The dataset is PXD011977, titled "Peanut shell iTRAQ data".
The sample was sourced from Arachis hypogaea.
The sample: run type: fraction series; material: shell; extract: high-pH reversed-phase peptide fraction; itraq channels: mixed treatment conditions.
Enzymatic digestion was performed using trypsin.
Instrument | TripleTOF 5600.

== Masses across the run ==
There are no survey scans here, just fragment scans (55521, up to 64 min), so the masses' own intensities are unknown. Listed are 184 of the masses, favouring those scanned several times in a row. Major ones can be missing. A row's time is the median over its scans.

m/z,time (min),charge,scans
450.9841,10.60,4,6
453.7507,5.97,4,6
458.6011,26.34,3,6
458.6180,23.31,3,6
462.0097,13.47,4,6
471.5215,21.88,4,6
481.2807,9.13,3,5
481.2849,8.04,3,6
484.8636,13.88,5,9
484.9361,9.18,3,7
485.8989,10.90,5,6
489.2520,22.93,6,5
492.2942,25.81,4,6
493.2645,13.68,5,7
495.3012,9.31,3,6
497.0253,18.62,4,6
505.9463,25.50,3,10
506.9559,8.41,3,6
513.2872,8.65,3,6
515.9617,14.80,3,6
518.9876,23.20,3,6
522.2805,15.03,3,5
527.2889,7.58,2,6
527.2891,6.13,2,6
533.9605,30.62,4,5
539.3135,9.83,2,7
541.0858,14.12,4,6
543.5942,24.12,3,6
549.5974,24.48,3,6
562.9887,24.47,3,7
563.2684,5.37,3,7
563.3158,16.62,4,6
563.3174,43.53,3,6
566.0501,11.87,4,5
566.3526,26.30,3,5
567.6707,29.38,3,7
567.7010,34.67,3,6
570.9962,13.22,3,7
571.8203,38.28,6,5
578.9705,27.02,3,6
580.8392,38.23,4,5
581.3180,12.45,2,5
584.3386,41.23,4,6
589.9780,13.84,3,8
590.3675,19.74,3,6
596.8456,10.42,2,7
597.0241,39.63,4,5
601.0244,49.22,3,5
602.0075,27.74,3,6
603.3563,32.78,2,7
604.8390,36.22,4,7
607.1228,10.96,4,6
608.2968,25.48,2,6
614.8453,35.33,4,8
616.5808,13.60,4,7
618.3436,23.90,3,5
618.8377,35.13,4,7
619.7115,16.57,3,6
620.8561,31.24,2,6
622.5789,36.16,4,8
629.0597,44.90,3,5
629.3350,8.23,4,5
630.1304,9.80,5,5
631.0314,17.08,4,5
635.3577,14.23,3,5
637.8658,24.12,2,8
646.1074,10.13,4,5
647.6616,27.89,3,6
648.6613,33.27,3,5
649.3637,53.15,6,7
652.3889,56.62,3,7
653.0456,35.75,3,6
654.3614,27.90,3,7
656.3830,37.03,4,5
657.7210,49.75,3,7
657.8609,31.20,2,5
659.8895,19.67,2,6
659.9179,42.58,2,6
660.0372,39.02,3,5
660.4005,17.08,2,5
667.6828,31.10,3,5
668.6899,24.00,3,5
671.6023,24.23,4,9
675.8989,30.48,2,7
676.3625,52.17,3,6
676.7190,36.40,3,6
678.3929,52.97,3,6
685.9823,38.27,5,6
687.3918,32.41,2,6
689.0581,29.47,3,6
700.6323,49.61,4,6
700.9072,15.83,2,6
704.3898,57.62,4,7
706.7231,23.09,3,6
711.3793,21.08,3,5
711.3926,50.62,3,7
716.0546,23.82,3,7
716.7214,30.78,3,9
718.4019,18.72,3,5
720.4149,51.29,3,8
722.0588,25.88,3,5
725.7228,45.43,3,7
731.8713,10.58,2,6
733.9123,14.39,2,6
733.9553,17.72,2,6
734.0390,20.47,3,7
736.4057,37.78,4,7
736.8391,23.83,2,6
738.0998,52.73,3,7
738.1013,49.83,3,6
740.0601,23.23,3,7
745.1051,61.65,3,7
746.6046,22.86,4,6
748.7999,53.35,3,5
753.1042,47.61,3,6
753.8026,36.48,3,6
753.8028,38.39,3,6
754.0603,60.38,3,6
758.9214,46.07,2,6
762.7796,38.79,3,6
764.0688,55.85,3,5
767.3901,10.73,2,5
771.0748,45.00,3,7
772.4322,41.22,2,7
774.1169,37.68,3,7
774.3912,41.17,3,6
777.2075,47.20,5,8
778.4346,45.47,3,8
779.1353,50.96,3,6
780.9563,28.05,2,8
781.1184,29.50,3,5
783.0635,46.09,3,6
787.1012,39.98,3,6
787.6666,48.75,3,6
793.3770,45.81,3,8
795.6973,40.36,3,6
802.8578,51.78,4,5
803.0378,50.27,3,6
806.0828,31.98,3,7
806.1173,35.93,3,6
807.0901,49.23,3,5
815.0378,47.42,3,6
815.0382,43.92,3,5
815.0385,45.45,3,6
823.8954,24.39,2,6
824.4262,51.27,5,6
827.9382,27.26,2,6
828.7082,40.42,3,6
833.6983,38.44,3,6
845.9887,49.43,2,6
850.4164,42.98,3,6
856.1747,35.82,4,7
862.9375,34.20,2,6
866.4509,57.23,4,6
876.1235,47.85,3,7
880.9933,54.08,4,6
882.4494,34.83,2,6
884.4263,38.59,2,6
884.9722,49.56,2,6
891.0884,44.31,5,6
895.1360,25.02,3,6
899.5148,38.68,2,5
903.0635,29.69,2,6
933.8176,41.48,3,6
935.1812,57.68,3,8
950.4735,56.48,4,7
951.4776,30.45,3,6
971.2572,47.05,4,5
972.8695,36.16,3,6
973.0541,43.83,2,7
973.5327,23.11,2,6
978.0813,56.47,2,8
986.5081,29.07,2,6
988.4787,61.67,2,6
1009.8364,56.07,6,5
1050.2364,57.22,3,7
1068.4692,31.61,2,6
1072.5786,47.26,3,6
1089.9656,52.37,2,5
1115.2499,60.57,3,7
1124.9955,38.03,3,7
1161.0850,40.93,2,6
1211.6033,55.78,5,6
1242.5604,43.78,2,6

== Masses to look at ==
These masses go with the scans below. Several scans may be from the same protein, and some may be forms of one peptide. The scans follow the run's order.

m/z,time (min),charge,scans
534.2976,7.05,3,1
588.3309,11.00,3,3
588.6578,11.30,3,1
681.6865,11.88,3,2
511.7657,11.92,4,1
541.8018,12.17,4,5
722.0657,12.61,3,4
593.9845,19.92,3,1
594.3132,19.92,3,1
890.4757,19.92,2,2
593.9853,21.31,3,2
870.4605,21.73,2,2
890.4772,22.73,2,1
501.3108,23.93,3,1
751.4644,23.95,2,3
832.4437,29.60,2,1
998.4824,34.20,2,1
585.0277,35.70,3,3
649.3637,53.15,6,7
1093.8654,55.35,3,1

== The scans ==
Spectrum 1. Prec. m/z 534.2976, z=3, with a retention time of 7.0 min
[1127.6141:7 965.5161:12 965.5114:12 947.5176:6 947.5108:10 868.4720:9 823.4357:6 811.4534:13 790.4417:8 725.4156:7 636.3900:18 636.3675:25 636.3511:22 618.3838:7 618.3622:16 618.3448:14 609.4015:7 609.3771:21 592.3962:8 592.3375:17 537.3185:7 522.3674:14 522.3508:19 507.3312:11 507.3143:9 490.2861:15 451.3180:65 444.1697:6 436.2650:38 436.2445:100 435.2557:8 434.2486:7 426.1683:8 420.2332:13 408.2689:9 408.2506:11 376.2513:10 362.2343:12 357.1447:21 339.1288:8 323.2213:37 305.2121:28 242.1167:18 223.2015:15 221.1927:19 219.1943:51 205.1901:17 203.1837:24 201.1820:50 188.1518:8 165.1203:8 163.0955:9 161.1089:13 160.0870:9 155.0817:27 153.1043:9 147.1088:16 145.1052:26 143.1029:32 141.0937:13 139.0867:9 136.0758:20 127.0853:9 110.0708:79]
Leading candidate: [+304.2054]-MVTPGSDSAK[+304.2054] (almost certain)
Source protein: Fructose-bisphosphate aldolase (Ahy_A07g032979, T2B9M0)
What each peak is: b1 = 436.24 | y1 = 451.32 | intact tag = 305.21 | b3 = 636.37 | y3 = 609.38 | y2 = 522.35 | b3-18 = 618.36 | y5 = 811.45 | y7 = 965.52 | a1 = 408.25 | a2 = 507.33 | y7-18 = 947.51 | y6 = 868.47 | b5 = 790.44 | internal-PGSDS = 444.17

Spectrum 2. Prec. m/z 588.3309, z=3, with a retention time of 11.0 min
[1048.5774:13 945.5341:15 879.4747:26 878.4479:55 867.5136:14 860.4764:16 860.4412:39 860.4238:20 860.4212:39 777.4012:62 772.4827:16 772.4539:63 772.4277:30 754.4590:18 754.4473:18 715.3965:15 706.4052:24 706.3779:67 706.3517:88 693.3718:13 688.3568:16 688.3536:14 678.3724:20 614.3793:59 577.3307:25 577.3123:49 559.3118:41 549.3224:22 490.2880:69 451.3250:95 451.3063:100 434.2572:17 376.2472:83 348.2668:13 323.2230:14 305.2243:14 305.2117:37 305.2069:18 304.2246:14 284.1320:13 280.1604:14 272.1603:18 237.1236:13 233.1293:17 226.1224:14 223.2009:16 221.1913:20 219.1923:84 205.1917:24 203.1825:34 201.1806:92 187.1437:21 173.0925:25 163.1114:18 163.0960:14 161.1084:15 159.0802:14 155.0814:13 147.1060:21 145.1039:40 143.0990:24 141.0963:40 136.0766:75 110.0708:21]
Leading candidate: [+304.2054]-ANSEATLGTYK[+304.2054] (almost certain)
Source protein: Fructose-bisphosphate aldolase (Ahy_A07g032979, T2B9M0)
What each peak is: y1 = 451.33 | b1 = 376.25 | Imm-Y = 136.08 | b2 = 490.29 | b4 = 706.38 | y4 = 772.45 | b5 = 777.40 | y2 = 614.38 | b6 = 878.45 | b3-18 = 559.31 | b6-18 = 860.44 | intact tag = 305.21 | internal-AT = 173.09 | b3 = 577.33 | a3 = 549.32 | a4 = 678.37 | y4-18 = 754.45 | internal-TLG = 272.16 | y5-18^2 = 434.26 | b4-18 = 688.36 | y5-18 = 867.51 | internal-AT-18 = 155.08 | b8 = 1048.58

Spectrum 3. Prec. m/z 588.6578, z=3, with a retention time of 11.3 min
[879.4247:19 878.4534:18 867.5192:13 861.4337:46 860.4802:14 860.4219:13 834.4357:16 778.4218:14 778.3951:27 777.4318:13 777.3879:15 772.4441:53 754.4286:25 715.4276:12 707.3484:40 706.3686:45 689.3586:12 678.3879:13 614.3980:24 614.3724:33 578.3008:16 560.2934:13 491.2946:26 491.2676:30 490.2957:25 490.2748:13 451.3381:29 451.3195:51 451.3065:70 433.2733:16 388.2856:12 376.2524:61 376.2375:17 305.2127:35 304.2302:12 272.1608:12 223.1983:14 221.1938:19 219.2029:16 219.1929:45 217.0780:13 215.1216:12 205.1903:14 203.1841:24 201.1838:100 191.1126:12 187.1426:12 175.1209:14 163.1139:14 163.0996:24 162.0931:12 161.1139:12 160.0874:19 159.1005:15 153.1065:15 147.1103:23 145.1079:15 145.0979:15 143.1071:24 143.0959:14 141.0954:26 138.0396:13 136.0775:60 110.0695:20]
Relative to scan 2, this peptide measures about 0.98 Da heavier. The peaks in common include scan 2's b1, y1, y2 and y4. Shifted by that mass: that scan's b2 to 491.27, b3 to 578.30, b4 to 707.35, b5 to 778.40, b6 to 879.42.
Leading candidate: [+304.2054]-AN[+0.9840]SEATLGTYK[+304.2054] (highly likely)
Source protein: Fructose-bisphosphate aldolase (Ahy_A07g032979, T2B9M0)
What each peak is: b1 = 376.25 | Imm-Y = 136.08 | y4 = 772.44 | y1 = 451.32 | b6-18 = 861.43 | b4 = 707.35 | intact tag = 305.21 | y2 = 614.37 | b2 = 491.27 | b5 = 778.40 | y4-18 = 754.43 | b6 = 879.42 | b3 = 578.30 | b3-18 = 560.29 | y5-18 = 867.52 | internal-TLG = 272.16 | y3 = 715.43

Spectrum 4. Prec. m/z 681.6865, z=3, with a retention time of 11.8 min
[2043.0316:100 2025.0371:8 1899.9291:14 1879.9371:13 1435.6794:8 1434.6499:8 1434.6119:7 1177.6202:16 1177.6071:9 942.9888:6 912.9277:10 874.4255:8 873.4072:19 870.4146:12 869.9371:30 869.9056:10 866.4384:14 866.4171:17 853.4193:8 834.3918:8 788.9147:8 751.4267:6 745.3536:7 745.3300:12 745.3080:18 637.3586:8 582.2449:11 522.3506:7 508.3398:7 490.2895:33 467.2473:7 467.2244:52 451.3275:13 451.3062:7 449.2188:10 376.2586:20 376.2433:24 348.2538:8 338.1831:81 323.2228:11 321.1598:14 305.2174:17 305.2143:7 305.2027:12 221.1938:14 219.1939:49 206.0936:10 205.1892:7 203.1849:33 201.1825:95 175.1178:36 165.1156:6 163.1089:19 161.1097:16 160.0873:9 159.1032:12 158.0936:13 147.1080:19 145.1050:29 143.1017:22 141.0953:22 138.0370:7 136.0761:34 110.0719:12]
Leading candidate: [+304.2054]-ANFNDK[+304.2054]YDEYR (almost certain)
Source protein: RING-type domain-containing protein (Ahy_A03g016481, A0A445E3E9)
What each peak is: precursor = 2043.03 | y2 = 338.18 | y3 = 467.22 | y1 = 175.12 | Imm-Y = 136.08 | b2 = 490.29 | b1 = 376.24 | y5 = 745.31 | y6 = 1177.62 | b5 = 866.44 | y2-17 = 321.16 | y1-17 = 158.09 | y4 = 582.24 | y3-18 = 449.22 | b8^2 = 788.91 | y10^2 = 834.39 | b3 = 637.36 | b9^2 = 853.42 | a1 = 348.25

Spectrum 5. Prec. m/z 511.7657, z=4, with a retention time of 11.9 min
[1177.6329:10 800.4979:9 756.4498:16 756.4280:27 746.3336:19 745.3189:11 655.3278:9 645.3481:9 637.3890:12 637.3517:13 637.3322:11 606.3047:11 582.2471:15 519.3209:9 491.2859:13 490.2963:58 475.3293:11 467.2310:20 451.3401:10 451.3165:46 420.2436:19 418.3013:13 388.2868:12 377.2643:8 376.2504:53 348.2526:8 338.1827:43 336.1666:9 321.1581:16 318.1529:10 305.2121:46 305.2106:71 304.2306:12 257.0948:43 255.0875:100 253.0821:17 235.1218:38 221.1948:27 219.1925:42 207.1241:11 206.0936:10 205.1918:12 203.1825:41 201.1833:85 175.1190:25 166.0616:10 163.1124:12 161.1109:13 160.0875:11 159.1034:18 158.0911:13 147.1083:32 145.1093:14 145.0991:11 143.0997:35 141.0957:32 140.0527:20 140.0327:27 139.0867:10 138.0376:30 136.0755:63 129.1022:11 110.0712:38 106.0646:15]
Leading candidate: [+304.2054]-ANFNDK[+304.2054]YDEYR picked at isotope +1 (highly likely); [+304.2054]-ANFN[+0.9840]DK[+304.2054]YDEYR (less likely)
Deamidation and a 13C precursor both add about 1 Da.
Source protein: RING-type domain-containing protein (Ahy_A03g016481, A0A445E3E9)
What each peak is for the leading candidate: Imm-Y = 136.08 | b2 = 490.30 | b1 = 376.25 | intact tag = 305.21 | y2 = 338.18 | y1 = 175.12 | y3 = 467.23 | y2-17 = 321.16 | y4 = 582.25 | y1-17 = 158.09 | b3 = 637.35 | y5 = 745.32 | y6 = 1177.63 | a1 = 348.25

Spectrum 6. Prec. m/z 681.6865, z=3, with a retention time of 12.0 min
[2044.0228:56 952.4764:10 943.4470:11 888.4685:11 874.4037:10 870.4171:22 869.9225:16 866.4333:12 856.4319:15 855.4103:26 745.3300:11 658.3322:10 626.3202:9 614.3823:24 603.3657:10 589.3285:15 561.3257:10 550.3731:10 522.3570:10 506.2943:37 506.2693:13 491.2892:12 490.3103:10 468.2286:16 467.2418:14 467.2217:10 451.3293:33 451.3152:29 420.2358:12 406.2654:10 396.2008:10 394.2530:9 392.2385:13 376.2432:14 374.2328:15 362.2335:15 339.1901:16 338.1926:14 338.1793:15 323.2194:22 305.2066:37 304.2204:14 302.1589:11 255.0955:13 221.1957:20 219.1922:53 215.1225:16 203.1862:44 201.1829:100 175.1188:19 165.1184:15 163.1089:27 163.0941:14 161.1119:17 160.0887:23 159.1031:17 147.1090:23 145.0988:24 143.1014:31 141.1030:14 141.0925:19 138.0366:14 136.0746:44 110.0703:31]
The same precursor as scan 4 and at about the same time. Shared peaks include scan 4's b1, b5, y1, y2 and y3.
Leading candidate: [+304.2054]-ANFNDK[+304.2054]YDEYR (highly likely)
Source protein: RING-type domain-containing protein (Ahy_A03g016481, A0A445E3E9)
What each peak is: Imm-Y = 136.07 | y1 = 175.12 | y2 = 338.18 | b1 = 376.24 | b5 = 866.43 | y5 = 745.33 | y3 = 467.22

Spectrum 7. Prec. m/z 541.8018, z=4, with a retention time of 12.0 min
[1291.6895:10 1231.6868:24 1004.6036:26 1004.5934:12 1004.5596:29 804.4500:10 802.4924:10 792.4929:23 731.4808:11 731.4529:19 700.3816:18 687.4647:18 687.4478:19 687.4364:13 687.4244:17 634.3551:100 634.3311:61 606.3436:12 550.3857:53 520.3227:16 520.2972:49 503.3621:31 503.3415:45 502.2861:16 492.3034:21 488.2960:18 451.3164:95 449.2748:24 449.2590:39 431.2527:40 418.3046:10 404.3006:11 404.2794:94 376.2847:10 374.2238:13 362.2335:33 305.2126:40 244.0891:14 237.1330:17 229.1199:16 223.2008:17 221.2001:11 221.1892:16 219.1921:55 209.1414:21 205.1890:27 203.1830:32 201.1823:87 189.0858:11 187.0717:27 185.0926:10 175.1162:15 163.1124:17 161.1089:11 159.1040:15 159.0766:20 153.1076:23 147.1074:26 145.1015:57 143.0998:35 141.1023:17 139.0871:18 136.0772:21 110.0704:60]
Leading candidate: [+304.2054]-GSANLGEGASESLHVK[+304.2054] (almost certain)
Source protein: Fructose-bisphosphate aldolase (Ahy_A07g032979, T2B9M0)
What each peak is: b4 = 634.36 | y1 = 451.32 | Imm-H = 110.07 | y2 = 550.39 | b3 = 520.30 | intact tag = 305.21 | b2-18 = 431.25 | b2 = 449.26 | b1 = 362.23 | y9 = 1231.69 | a3 = 492.30 | y3 = 687.45 | y11-18^2 = 700.38 | b3-18 = 502.29 | b6 = 804.45

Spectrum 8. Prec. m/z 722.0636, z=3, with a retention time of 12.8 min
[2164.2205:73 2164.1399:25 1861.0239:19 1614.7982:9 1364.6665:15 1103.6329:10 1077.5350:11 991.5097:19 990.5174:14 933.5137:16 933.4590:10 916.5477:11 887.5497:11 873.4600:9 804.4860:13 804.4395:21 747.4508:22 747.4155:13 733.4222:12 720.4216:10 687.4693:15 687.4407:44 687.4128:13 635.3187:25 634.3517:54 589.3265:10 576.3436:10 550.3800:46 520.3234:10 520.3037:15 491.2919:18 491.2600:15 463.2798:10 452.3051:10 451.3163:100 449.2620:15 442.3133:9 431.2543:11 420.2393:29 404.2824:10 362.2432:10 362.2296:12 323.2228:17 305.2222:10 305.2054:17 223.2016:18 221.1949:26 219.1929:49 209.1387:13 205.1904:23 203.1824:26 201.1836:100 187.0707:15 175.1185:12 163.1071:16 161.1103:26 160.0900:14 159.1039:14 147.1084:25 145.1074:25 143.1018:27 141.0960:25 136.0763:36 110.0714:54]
The same neutral mass as scan 7, at another charge. Shared peaks include that scan's b1, b2, b3, b4, b6, y1, y2 and y3.
Leading candidate: [+304.2054]-GSANLGEGASESLHVK[+304.2054] (almost certain)
Source protein: Fructose-bisphosphate aldolase (Ahy_A07g032979, T2B9M0)
What each peak is: y1 = 451.32 | b4 = 634.35 | Imm-H = 110.07 | y2 = 550.38 | y3 = 687.44 | b6 = 804.44 | b12 = 1364.67 | b3 = 520.30 | b2 = 449.26 | b8 = 990.52 | b5 = 747.42 | b1 = 362.23 | y5 = 887.55 | b2-18 = 431.25 | y7 = 1103.63 | b14 = 1614.80

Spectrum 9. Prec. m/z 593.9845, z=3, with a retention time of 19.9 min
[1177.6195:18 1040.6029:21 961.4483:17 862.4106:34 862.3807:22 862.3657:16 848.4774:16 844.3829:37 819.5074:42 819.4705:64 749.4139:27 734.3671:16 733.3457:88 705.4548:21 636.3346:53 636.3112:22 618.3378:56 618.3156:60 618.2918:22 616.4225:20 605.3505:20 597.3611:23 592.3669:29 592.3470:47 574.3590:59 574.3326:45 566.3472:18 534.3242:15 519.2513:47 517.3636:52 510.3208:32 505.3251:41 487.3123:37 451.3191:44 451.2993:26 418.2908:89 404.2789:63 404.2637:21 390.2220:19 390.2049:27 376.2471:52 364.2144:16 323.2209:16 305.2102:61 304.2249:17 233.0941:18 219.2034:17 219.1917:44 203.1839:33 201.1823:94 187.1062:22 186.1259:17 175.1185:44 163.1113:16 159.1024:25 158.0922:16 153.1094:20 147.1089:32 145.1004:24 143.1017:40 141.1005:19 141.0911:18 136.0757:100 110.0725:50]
Leading candidate: [+304.2054]-LSSINVEN[+0.9840]VETNR (almost certain)
Source protein: Fructose-bisphosphate aldolase (Ahy_A07g032979, T2B9M0)
What each peak is: b1 = 418.29 | y6 = 733.35 | b5 = 819.47 | intact tag = 305.21 | y5 = 618.32 | b3-18 = 574.36 | y4 = 519.25 | y1 = 175.12 | b2 = 505.33 | y7-18 = 844.38 | b2-18 = 487.31 | b3 = 592.37 | y3 = 390.20 | y7 = 862.38 | b4 = 705.45 | y8 = 961.45 | y1-17 = 158.09

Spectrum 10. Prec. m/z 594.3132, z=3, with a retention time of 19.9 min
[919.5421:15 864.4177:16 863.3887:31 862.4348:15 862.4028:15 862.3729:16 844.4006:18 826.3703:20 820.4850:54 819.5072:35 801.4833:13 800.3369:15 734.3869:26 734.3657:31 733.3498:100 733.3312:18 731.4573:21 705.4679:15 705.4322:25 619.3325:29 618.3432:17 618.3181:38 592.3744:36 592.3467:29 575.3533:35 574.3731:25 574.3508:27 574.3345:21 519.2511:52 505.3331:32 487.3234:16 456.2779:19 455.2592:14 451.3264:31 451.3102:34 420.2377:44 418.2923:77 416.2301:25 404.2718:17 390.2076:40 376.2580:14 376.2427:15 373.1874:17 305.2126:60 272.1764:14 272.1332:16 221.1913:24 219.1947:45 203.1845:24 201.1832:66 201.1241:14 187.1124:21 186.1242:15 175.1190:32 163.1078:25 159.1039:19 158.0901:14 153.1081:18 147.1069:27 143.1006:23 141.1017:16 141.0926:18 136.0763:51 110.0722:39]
Against scan 9, this peptide measures about 0.99 Da heavier. Recurring here: that scan's b1, b2, y1, y3, y4, y5 and y6.
Leading candidate: [+304.2054]-LSSIN[+0.9840]VEN[+0.9840]VETNR (almost certain)
Source protein: Fructose-bisphosphate aldolase (Ahy_A07g032979, T2B9M0)
What each peak is: y6 = 733.35 | b1 = 418.29 | intact tag = 305.21 | b5 = 820.49 | y4 = 519.25 | y3 = 390.21 | y5 = 618.32 | b2 = 505.33 | y1 = 175.12 | b3-18 = 574.35 | b4 = 705.43 | y3-17 = 373.19 | b2-18 = 487.32 | y2-17 = 272.13 | y7 = 862.40 | b6 = 919.54 | y1-17 = 158.09

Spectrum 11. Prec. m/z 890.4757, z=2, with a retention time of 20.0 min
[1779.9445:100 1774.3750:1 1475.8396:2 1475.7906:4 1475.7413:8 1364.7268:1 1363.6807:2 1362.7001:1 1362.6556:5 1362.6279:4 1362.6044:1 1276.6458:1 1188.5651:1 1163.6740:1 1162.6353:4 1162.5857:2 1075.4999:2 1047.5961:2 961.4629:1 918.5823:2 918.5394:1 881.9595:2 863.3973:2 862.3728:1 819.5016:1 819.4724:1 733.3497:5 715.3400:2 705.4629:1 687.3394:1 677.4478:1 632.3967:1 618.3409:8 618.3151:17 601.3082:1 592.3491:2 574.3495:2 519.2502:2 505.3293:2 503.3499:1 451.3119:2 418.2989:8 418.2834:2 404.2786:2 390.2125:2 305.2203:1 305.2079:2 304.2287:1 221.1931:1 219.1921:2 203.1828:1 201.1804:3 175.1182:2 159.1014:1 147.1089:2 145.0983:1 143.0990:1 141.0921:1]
Same neutral mass as scan 9, in a different charge state and at about the same time. Shared peaks include scan 9's b1, b2, y1, y3, y4, y5, y6 and y8.
Leading candidate: [+304.2054]-LSSINVEN[+0.9840]VETNR (almost certain)
Source protein: Fructose-bisphosphate aldolase (Ahy_A07g032979, T2B9M0)
What each peak is: precursor = 1779.94 | y5 = 618.32 | b1 = 418.30 | y6 = 733.35 | y12 = 1362.66 | b8 = 1162.64 | precursor-17^2 = 881.96 | y6-18 = 715.34 | y1 = 175.12 | y9 = 1075.50 | y4 = 519.25 | b3 = 592.35 | b2 = 505.33 | b3-18 = 574.35 | y3 = 390.21 | b7 = 1047.60 | b5 = 819.50 | y8 = 961.46 | b6 = 918.54 | y10 = 1188.57

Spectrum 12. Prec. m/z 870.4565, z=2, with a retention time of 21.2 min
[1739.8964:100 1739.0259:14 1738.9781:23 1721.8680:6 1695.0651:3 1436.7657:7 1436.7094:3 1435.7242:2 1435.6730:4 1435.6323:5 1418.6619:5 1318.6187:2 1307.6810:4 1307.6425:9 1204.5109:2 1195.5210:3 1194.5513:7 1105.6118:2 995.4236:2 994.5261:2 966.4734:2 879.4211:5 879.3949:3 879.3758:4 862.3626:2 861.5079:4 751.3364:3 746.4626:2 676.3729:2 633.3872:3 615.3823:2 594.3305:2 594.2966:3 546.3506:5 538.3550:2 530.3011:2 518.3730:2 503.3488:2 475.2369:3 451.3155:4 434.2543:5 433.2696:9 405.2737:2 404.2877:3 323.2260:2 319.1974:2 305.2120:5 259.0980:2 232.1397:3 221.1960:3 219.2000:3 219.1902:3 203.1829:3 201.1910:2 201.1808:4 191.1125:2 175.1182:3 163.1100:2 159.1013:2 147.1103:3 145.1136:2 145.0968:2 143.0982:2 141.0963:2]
Leading candidate: [+304.2054]-QLSIDQFENEGR (highly likely)
Source protein: Serine/threonine-protein phosphatase (Ahy_B08g093826, A0A444Y729)
What each peak is: precursor = 1739.90 | b1 = 433.27 | y11 = 1307.64 | y10 = 1194.55 | intact tag = 305.21 | b2 = 546.35 | b5 = 861.51 | y7 = 879.39 | y6 = 751.34 | y1 = 175.12 | b3 = 633.39 | y2 = 232.14 | a1 = 405.27 | y7-17 = 862.36 | b3-18 = 615.38 | b4 = 746.46

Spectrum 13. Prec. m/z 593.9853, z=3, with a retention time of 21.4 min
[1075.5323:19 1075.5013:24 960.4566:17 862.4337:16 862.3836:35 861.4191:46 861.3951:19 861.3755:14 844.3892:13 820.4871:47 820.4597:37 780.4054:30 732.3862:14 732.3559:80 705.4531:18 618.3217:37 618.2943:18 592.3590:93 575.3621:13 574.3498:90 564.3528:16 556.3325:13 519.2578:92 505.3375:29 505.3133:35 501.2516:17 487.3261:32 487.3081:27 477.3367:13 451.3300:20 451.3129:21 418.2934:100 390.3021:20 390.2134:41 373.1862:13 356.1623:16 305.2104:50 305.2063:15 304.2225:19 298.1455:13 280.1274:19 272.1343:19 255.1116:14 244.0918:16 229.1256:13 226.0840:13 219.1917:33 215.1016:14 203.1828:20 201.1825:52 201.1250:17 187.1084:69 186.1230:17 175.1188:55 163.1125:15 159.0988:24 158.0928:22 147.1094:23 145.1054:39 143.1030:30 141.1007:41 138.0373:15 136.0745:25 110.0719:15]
Same precursor as scan 9, but 2 min later. A modification may sit on another residue here, which would move the fragments between the two sites. The peaks in common include that scan's b1, b2, b3, b4, y1, y3, y4 and y5.
Leading candidate: [+304.2054]-LSSIN[+0.9840]VENVETNR (almost certain)
Source protein: Fructose-bisphosphate aldolase (Ahy_A07g032979, T2B9M0)
What each peak is: b1 = 418.29 | b3 = 592.36 | y4 = 519.26 | b3-18 = 574.35 | y6 = 732.36 | internal-N[+0.9840]V-28 = 187.11 | y1 = 175.12 | intact tag = 305.21 | y3 = 390.21 | b5 = 820.46 | y5 = 618.32 | b2-18 = 487.33 | b2 = 505.34 | y9 = 1075.50 | y1-17 = 158.09 | a1 = 390.30 | y2-17 = 272.13 | y7 = 861.40 | b4 = 705.45 | y4-18 = 501.25 | internal-SI = 201.13 | y8 = 960.46 | internal-EN = 244.09 | internal-N[+0.9840]V = 215.10 | y7-17 = 844.39 | internal-EN-18 = 226.08 | y3-17 = 373.19 | a2 = 477.34

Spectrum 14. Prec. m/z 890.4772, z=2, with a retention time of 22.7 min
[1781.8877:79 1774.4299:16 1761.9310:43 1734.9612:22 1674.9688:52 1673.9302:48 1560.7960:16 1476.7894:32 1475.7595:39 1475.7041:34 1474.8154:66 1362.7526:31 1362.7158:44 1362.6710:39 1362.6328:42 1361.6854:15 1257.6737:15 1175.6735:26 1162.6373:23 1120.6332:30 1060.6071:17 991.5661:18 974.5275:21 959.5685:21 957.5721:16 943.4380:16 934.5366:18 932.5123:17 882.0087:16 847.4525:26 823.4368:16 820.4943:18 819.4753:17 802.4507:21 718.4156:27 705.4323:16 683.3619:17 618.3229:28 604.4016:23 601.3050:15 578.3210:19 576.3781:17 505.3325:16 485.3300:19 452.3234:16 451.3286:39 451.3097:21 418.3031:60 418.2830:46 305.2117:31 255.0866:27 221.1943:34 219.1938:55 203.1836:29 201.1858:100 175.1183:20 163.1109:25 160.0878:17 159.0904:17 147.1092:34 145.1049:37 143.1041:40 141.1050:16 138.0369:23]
The same precursor as scan 11, but 3 min later. Shared peaks include that scan's b1, b2, b8, y1, y5 and y12.
Leading candidate: [+304.2054]-LSSINVEN[+0.9840]VETNR (about even)
Source protein: Fructose-bisphosphate aldolase (Ahy_A07g032979, T2B9M0), if the peptide is right
What each peak is: b1 = 418.30 | y12 = 1362.63 | intact tag = 305.21 | y5 = 618.32 | b8 = 1162.64 | b5-17 = 802.45 | y1 = 175.12 | b5 = 819.48 | b2 = 505.33 | b4 = 705.43 | y8-18 = 943.44 | y5-17 = 601.31

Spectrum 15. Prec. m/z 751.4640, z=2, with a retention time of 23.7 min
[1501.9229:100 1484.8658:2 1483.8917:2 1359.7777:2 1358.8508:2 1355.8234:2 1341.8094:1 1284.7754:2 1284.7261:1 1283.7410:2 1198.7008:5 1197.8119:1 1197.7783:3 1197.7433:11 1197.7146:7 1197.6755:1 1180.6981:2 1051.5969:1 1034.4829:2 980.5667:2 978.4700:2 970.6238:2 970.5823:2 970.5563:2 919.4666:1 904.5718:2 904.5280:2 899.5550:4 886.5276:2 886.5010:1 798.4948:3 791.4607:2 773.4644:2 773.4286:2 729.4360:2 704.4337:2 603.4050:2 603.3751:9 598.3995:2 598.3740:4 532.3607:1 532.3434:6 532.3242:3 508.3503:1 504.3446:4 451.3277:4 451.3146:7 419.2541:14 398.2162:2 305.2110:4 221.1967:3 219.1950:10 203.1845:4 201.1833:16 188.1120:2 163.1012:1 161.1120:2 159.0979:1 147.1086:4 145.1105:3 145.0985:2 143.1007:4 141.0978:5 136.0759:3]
Leading candidate: [+304.2054]-NLATSLFK[+304.2054] (almost certain)
Source protein: RING-type domain-containing protein (Ahy_A03g016481, A0A445E3E9)
What each peak is: precursor = 1501.92 | b1 = 419.25 | b3 = 603.38 | y1 = 451.31 | b2 = 532.34 | a2 = 504.34 | intact tag = 305.21 | y5 = 899.56 | y4 = 798.49 | b4 = 704.43 | b5 = 791.46 | b6-18 = 886.53 | y6 = 970.58 | b6 = 904.53 | b7 = 1051.60

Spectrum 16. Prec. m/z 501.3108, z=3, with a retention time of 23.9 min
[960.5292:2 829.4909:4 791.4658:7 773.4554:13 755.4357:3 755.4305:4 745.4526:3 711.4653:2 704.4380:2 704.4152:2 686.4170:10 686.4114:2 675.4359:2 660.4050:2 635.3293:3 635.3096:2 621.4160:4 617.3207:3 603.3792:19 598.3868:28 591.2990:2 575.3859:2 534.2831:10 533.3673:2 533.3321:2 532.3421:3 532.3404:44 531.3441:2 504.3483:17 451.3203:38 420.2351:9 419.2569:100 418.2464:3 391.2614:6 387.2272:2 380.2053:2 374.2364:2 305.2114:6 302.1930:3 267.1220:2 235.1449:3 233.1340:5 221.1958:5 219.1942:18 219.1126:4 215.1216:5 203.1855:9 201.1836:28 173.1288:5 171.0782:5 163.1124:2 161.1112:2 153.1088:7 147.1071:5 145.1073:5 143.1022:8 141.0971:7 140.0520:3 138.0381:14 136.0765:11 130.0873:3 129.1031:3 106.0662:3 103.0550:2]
The same neutral mass as scan 15, at another charge and at about the same time. Recurring here: that scan's b1, b2, b3, b5 and y1.
Leading candidate: [+304.2054]-NLATSLFK[+304.2054] (almost certain)
Source protein: RING-type domain-containing protein (Ahy_A03g016481, A0A445E3E9)
What each peak is: b1 = 419.26 | b2 = 532.34 | y1 = 451.32 | y2 = 598.39 | b3 = 603.38 | a2 = 504.35 | b5-18 = 773.46 | b5 = 791.47 | intact tag = 305.21 | a1 = 391.26 | b4 = 704.42 | y3 = 711.47 | y7-18^2 = 533.33 | a3 = 575.39 | b4-18 = 686.41

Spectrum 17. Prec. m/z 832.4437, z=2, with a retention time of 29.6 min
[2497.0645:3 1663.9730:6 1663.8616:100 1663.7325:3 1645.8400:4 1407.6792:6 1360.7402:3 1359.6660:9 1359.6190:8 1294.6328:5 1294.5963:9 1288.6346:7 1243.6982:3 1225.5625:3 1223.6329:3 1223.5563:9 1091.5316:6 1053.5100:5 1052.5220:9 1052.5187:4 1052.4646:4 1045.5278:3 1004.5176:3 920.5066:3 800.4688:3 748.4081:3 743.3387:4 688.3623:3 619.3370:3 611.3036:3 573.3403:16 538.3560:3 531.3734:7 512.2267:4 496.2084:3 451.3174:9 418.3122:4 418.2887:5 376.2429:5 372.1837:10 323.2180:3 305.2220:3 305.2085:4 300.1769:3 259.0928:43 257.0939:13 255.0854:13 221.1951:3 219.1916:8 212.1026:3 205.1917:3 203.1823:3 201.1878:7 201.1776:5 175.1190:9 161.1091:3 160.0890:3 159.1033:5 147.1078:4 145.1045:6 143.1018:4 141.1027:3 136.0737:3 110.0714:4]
Leading candidate: [+304.2054]-AGWEVEDLGIDR (highly likely)
Source protein: Transcription initiation factor TFIID subunit (Ahy_B03g067859, A0A445A7Y9)
What each peak is: precursor = 1663.86 | y5 = 573.34 | y1 = 175.12 | y11 = 1288.63 | b7 = 1091.53 | b1 = 376.24 | y6 = 688.36 | y9 = 1045.53 | b4 = 748.41

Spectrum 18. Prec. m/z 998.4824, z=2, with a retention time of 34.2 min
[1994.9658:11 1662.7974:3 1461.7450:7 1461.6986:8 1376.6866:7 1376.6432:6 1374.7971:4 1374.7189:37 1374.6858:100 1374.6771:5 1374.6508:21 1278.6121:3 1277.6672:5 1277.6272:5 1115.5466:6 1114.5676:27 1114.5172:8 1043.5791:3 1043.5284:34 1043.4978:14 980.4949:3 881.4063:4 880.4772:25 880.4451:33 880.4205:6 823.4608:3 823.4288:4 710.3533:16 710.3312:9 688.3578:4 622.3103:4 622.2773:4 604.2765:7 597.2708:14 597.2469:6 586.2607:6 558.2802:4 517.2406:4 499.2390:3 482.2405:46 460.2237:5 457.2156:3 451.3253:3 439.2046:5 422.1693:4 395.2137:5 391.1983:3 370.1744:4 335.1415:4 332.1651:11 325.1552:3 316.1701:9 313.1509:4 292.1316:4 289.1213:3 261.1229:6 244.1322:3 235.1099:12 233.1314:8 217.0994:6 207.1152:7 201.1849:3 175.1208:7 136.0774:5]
Leading candidate: FSVGSGSPYAYGILDSGYR (almost certain)
Source protein: Proteasome subunit beta (Ahy_B10g102121, A0A444X199)
What each peak is: y4 = 482.24 | y9 = 1043.53 | y8 = 880.45 | y10 = 1114.57 | y6 = 710.35 | y5 = 597.27 | b2 = 235.11 | internal-PYA = 332.17 | b3-18 = 316.17 | y13 = 1461.70 | b7-18 = 604.28 | y1 = 175.12 | a2 = 207.12 | b2-18 = 217.10 | Imm-Y = 136.08 | y11 = 1277.63 | y12 = 1374.68 | y3 = 395.21 | b5-18 = 460.22 | internal-AYG = 292.13 | y7 = 823.43 | b6-18 = 517.24 | b7 = 622.28 | internal-SVG = 244.13 | y16 = 1662.80 | b4 = 391.20

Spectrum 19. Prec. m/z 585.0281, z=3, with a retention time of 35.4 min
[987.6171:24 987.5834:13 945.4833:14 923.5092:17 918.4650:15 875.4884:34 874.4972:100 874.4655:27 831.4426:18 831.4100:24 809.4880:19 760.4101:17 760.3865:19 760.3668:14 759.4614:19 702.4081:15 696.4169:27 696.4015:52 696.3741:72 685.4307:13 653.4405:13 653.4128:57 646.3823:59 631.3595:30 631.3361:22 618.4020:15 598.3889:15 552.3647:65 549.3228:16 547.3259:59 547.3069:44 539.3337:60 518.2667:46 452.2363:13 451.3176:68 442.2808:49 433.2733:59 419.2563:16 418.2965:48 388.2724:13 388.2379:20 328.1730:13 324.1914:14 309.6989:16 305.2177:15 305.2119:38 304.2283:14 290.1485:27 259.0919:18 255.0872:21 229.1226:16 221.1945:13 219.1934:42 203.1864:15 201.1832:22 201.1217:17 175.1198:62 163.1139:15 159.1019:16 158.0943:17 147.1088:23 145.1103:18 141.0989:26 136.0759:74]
Leading candidate: [+304.2054]-QNVLDLLTTK[+304.2054] (almost certain)
Source protein: SRP54-type proteins GTP-binding domain-containing protein (Ahy_A05g023240, A0A445D2T7)
What each peak is: b5 = 874.50 | y1 = 451.32 | y2 = 552.36 | b1 = 433.27 | b3 = 646.38 | y3 = 653.41 | b2 = 547.31 | intact tag = 305.21 | b4 = 759.46 | b6 = 987.58

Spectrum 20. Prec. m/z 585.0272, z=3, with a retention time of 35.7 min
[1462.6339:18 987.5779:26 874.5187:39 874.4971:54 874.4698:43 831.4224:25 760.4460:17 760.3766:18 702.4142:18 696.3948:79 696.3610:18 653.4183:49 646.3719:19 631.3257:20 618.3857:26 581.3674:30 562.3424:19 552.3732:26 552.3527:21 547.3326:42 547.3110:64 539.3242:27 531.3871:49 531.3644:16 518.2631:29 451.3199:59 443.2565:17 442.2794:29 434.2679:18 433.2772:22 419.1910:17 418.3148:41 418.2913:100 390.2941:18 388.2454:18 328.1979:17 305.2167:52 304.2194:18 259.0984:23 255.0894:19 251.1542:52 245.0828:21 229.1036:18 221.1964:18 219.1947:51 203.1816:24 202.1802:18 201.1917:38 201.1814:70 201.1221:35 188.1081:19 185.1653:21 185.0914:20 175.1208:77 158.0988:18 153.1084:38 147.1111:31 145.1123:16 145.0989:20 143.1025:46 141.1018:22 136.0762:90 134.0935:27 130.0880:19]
The same precursor as scan 19 and at about the same time. Recurring here: that scan's b1, b2, b3, b5, b6, y1, y2 and y3.
Leading candidate: [+304.2054]-QNVLDLLTTK[+304.2054] (almost certain)
Source protein: SRP54-type proteins GTP-binding domain-containing protein (Ahy_A05g023240, A0A445D2T7)
What each peak is: b2 = 547.31 | y1 = 451.32 | b5 = 874.50 | y3 = 653.42 | a3 = 618.39 | b6 = 987.58 | y2 = 552.37 | b1 = 433.28 | b3 = 646.37

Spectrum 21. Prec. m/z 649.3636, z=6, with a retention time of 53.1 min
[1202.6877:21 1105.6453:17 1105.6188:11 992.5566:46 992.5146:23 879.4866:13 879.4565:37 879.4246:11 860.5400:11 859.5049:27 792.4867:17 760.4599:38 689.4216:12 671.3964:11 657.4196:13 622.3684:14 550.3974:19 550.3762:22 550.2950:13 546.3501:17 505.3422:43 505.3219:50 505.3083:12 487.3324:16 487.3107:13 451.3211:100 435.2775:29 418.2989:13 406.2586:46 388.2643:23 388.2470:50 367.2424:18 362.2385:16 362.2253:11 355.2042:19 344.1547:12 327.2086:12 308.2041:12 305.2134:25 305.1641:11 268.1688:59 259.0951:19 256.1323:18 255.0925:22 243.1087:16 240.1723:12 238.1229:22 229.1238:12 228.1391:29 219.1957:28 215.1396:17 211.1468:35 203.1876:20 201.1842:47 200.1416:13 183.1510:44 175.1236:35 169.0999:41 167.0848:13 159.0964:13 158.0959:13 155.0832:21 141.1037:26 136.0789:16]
Leading candidate: [+304.2054]-TVPSAVPAVVFLSGGQSEEEATLNLNAINQVK[+304.2054] (highly likely)
Source protein: Fructose-bisphosphate aldolase (Ahy_A07g032979, T2B9M0)
What each peak is: y1 = 451.32 | b2 = 505.32 | b1 = 406.26 | b5 = 760.46 | b6 = 859.50 | intact tag = 305.21 | y2 = 550.38 | y4 = 792.49 | internal-GGQ = 243.11 | b2-18 = 487.31 | b4 = 689.42 | b4-18 = 671.40

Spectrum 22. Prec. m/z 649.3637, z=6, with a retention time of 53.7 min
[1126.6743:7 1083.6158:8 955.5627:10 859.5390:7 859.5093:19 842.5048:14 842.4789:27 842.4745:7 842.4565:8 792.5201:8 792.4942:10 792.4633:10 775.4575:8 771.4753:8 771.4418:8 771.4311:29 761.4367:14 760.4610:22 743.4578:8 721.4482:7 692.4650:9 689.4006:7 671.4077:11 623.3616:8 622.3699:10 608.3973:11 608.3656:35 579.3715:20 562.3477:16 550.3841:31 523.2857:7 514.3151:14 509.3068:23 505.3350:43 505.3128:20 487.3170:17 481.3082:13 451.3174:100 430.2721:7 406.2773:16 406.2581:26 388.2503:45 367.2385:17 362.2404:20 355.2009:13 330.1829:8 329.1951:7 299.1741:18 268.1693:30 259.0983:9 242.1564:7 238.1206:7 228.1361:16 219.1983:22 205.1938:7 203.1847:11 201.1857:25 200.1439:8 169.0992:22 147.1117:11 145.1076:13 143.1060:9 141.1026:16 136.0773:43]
The same precursor as scan 21. Shared peaks include scan 21's b1, b2, b5, b6, y1, y2 and y4.
Leading candidate: [+304.2054]-TVPSAVPAVVFLSGGQSEEEATLNLNAINQVK[+304.2054] (highly likely)
Source protein: Fructose-bisphosphate aldolase (Ahy_A07g032979, T2B9M0)
What each peak is: y1 = 451.32 | b2 = 505.34 | y2 = 550.38 | b1 = 406.26 | b5 = 760.46 | b6 = 859.51 | b2-18 = 487.32 | b4-18 = 671.41 | y4 = 792.49 | y4-17 = 775.46 | b4 = 689.40 | internal-PSAVPA = 523.29 | b9 = 1126.67

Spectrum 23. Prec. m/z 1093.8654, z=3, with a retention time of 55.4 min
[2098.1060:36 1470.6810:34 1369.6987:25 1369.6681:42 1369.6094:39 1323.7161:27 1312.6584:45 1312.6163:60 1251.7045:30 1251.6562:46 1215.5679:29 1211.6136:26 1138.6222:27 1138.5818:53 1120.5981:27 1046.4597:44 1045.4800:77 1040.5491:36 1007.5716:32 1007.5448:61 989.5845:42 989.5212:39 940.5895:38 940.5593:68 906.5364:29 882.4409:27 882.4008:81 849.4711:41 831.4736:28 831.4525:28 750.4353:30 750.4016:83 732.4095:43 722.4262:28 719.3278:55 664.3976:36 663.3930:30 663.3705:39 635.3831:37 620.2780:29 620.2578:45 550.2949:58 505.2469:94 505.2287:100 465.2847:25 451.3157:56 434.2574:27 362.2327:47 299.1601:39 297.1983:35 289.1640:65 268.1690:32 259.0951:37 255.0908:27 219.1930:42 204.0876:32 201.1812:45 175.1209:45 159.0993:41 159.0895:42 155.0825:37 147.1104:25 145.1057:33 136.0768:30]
Leading candidate: [+304.2054]-GMGLSVGTMIAGWDETGPGLYYVDSEGGR (almost certain)
Source protein: Proteasome subunit beta (Ahy_B10g102121, A0A444X199)
What each peak is: y5 = 505.23 | b5 = 750.40 | y8 = 882.40 | y3 = 289.16 | b8 = 1007.54 | y12 = 1312.62 | b3 = 550.29 | y7 = 719.33 | b9 = 1138.58 | b1 = 362.23 | b10 = 1251.66 | y6 = 620.26 | y1 = 175.12 | b5-18 = 732.41 | Imm-W = 159.09 | b6 = 849.47 | b8-18 = 989.52 | b4 = 663.37 | a4 = 635.38 | internal-GP = 155.08 | y14 = 1470.68 | Imm-Y = 136.08 | y11 = 1215.57 | b6-18 = 831.47 | b9-18 = 1120.60 | a2 = 465.28

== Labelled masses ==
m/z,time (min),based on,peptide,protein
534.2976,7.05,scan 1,[+304.2054]-MVTPGSDSAK[+304.2054],Fructose-bisphosphate aldolase (T2B9M0)
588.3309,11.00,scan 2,[+304.2054]-ANSEATLGTYK[+304.2054],Fructose-bisphosphate aldolase (T2B9M0)
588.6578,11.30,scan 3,[+304.2054]-AN[+0.9840]SEATLGTYK[+304.2054],Fructose-bisphosphate aldolase (T2B9M0)
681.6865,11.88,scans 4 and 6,[+304.2054]-ANFNDK[+304.2054]YDEYR,RING-type domain-containing protein (A0A445E3E9)
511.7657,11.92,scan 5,[+304.2054]-ANFNDK[+304.2054]YDEYR picked at isotope +1,RING-type domain-containing protein (A0A445E3E9)
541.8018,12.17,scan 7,[+304.2054]-GSANLGEGASESLHVK[+304.2054],Fructose-bisphosphate aldolase (T2B9M0)
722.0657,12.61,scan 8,[+304.2054]-GSANLGEGASESLHVK[+304.2054],Fructose-bisphosphate aldolase (T2B9M0)
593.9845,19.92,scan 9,[+304.2054]-LSSINVEN[+0.9840]VETNR,Fructose-bisphosphate aldolase (T2B9M0)
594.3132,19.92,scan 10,[+304.2054]-LSSIN[+0.9840]VEN[+0.9840]VETNR,Fructose-bisphosphate aldolase (T2B9M0)
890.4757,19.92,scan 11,[+304.2054]-LSSINVEN[+0.9840]VETNR,Fructose-bisphosphate aldolase (T2B9M0)
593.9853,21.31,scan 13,[+304.2054]-LSSIN[+0.9840]VENVETNR,Fructose-bisphosphate aldolase (T2B9M0)
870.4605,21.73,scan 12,[+304.2054]-QLSIDQFENEGR,Serine/threonine-protein phosphatase (A0A444Y729)
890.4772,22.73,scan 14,[+304.2054]-LSSINVEN[+0.9840]VETNR (uncertain),"Fructose-bisphosphate aldolase (T2B9M0), if the peptide is right"
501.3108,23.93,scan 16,[+304.2054]-NLATSLFK[+304.2054],RING-type domain-containing protein (A0A445E3E9)
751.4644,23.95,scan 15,[+304.2054]-NLATSLFK[+304.2054],RING-type domain-containing protein (A0A445E3E9)
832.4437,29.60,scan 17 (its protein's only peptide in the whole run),[+304.2054]-AGWEVEDLGIDR,Transcription initiation factor TFIID subunit (A0A445A7Y9) (rests on one peptide)
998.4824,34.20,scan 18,FSVGSGSPYAYGILDSGYR,Proteasome subunit beta (A0A444X199)
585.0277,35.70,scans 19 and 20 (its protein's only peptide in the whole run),[+304.2054]-QNVLDLLTTK[+304.2054],SRP54-type proteins GTP-binding domain-containing protein (A0A445D2T7) (rests on one peptide)
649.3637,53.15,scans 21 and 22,[+304.2054]-TVPSAVPAVVFLSGGQSEEEATLNLNAINQVK[+304.2054],Fructose-bisphosphate aldolase (T2B9M0)
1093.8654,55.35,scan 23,[+304.2054]-GMGLSVGTMIAGWDETGPGLYYVDSEGGR,Proteasome subunit beta (A0A444X199)

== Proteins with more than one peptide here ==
- Scans 1, 2, 3, 7, 8, 9, 10, 11, 13, 21 and 22: 5 peptides of Fructose-bisphosphate aldolase (Ahy_A07g032979, T2B9M0). These scans cover residues 40-52, 228-237, 254-285 and 328-354 of its 358 residues. Scan 14 may belong here too.
- Scans 4, 5, 6, 15 and 16: 2 peptides of RING-type domain-containing protein (Ahy_A03g016481, A0A445E3E9). These scans cover residues 359-366 and 493-503 of its 535 residues.
- Scans 18 and 23: 2 peptides of Proteasome subunit beta (Ahy_B10g102121, A0A444X199). These scans cover residues 147-175 and 181-199 of its 272 residues.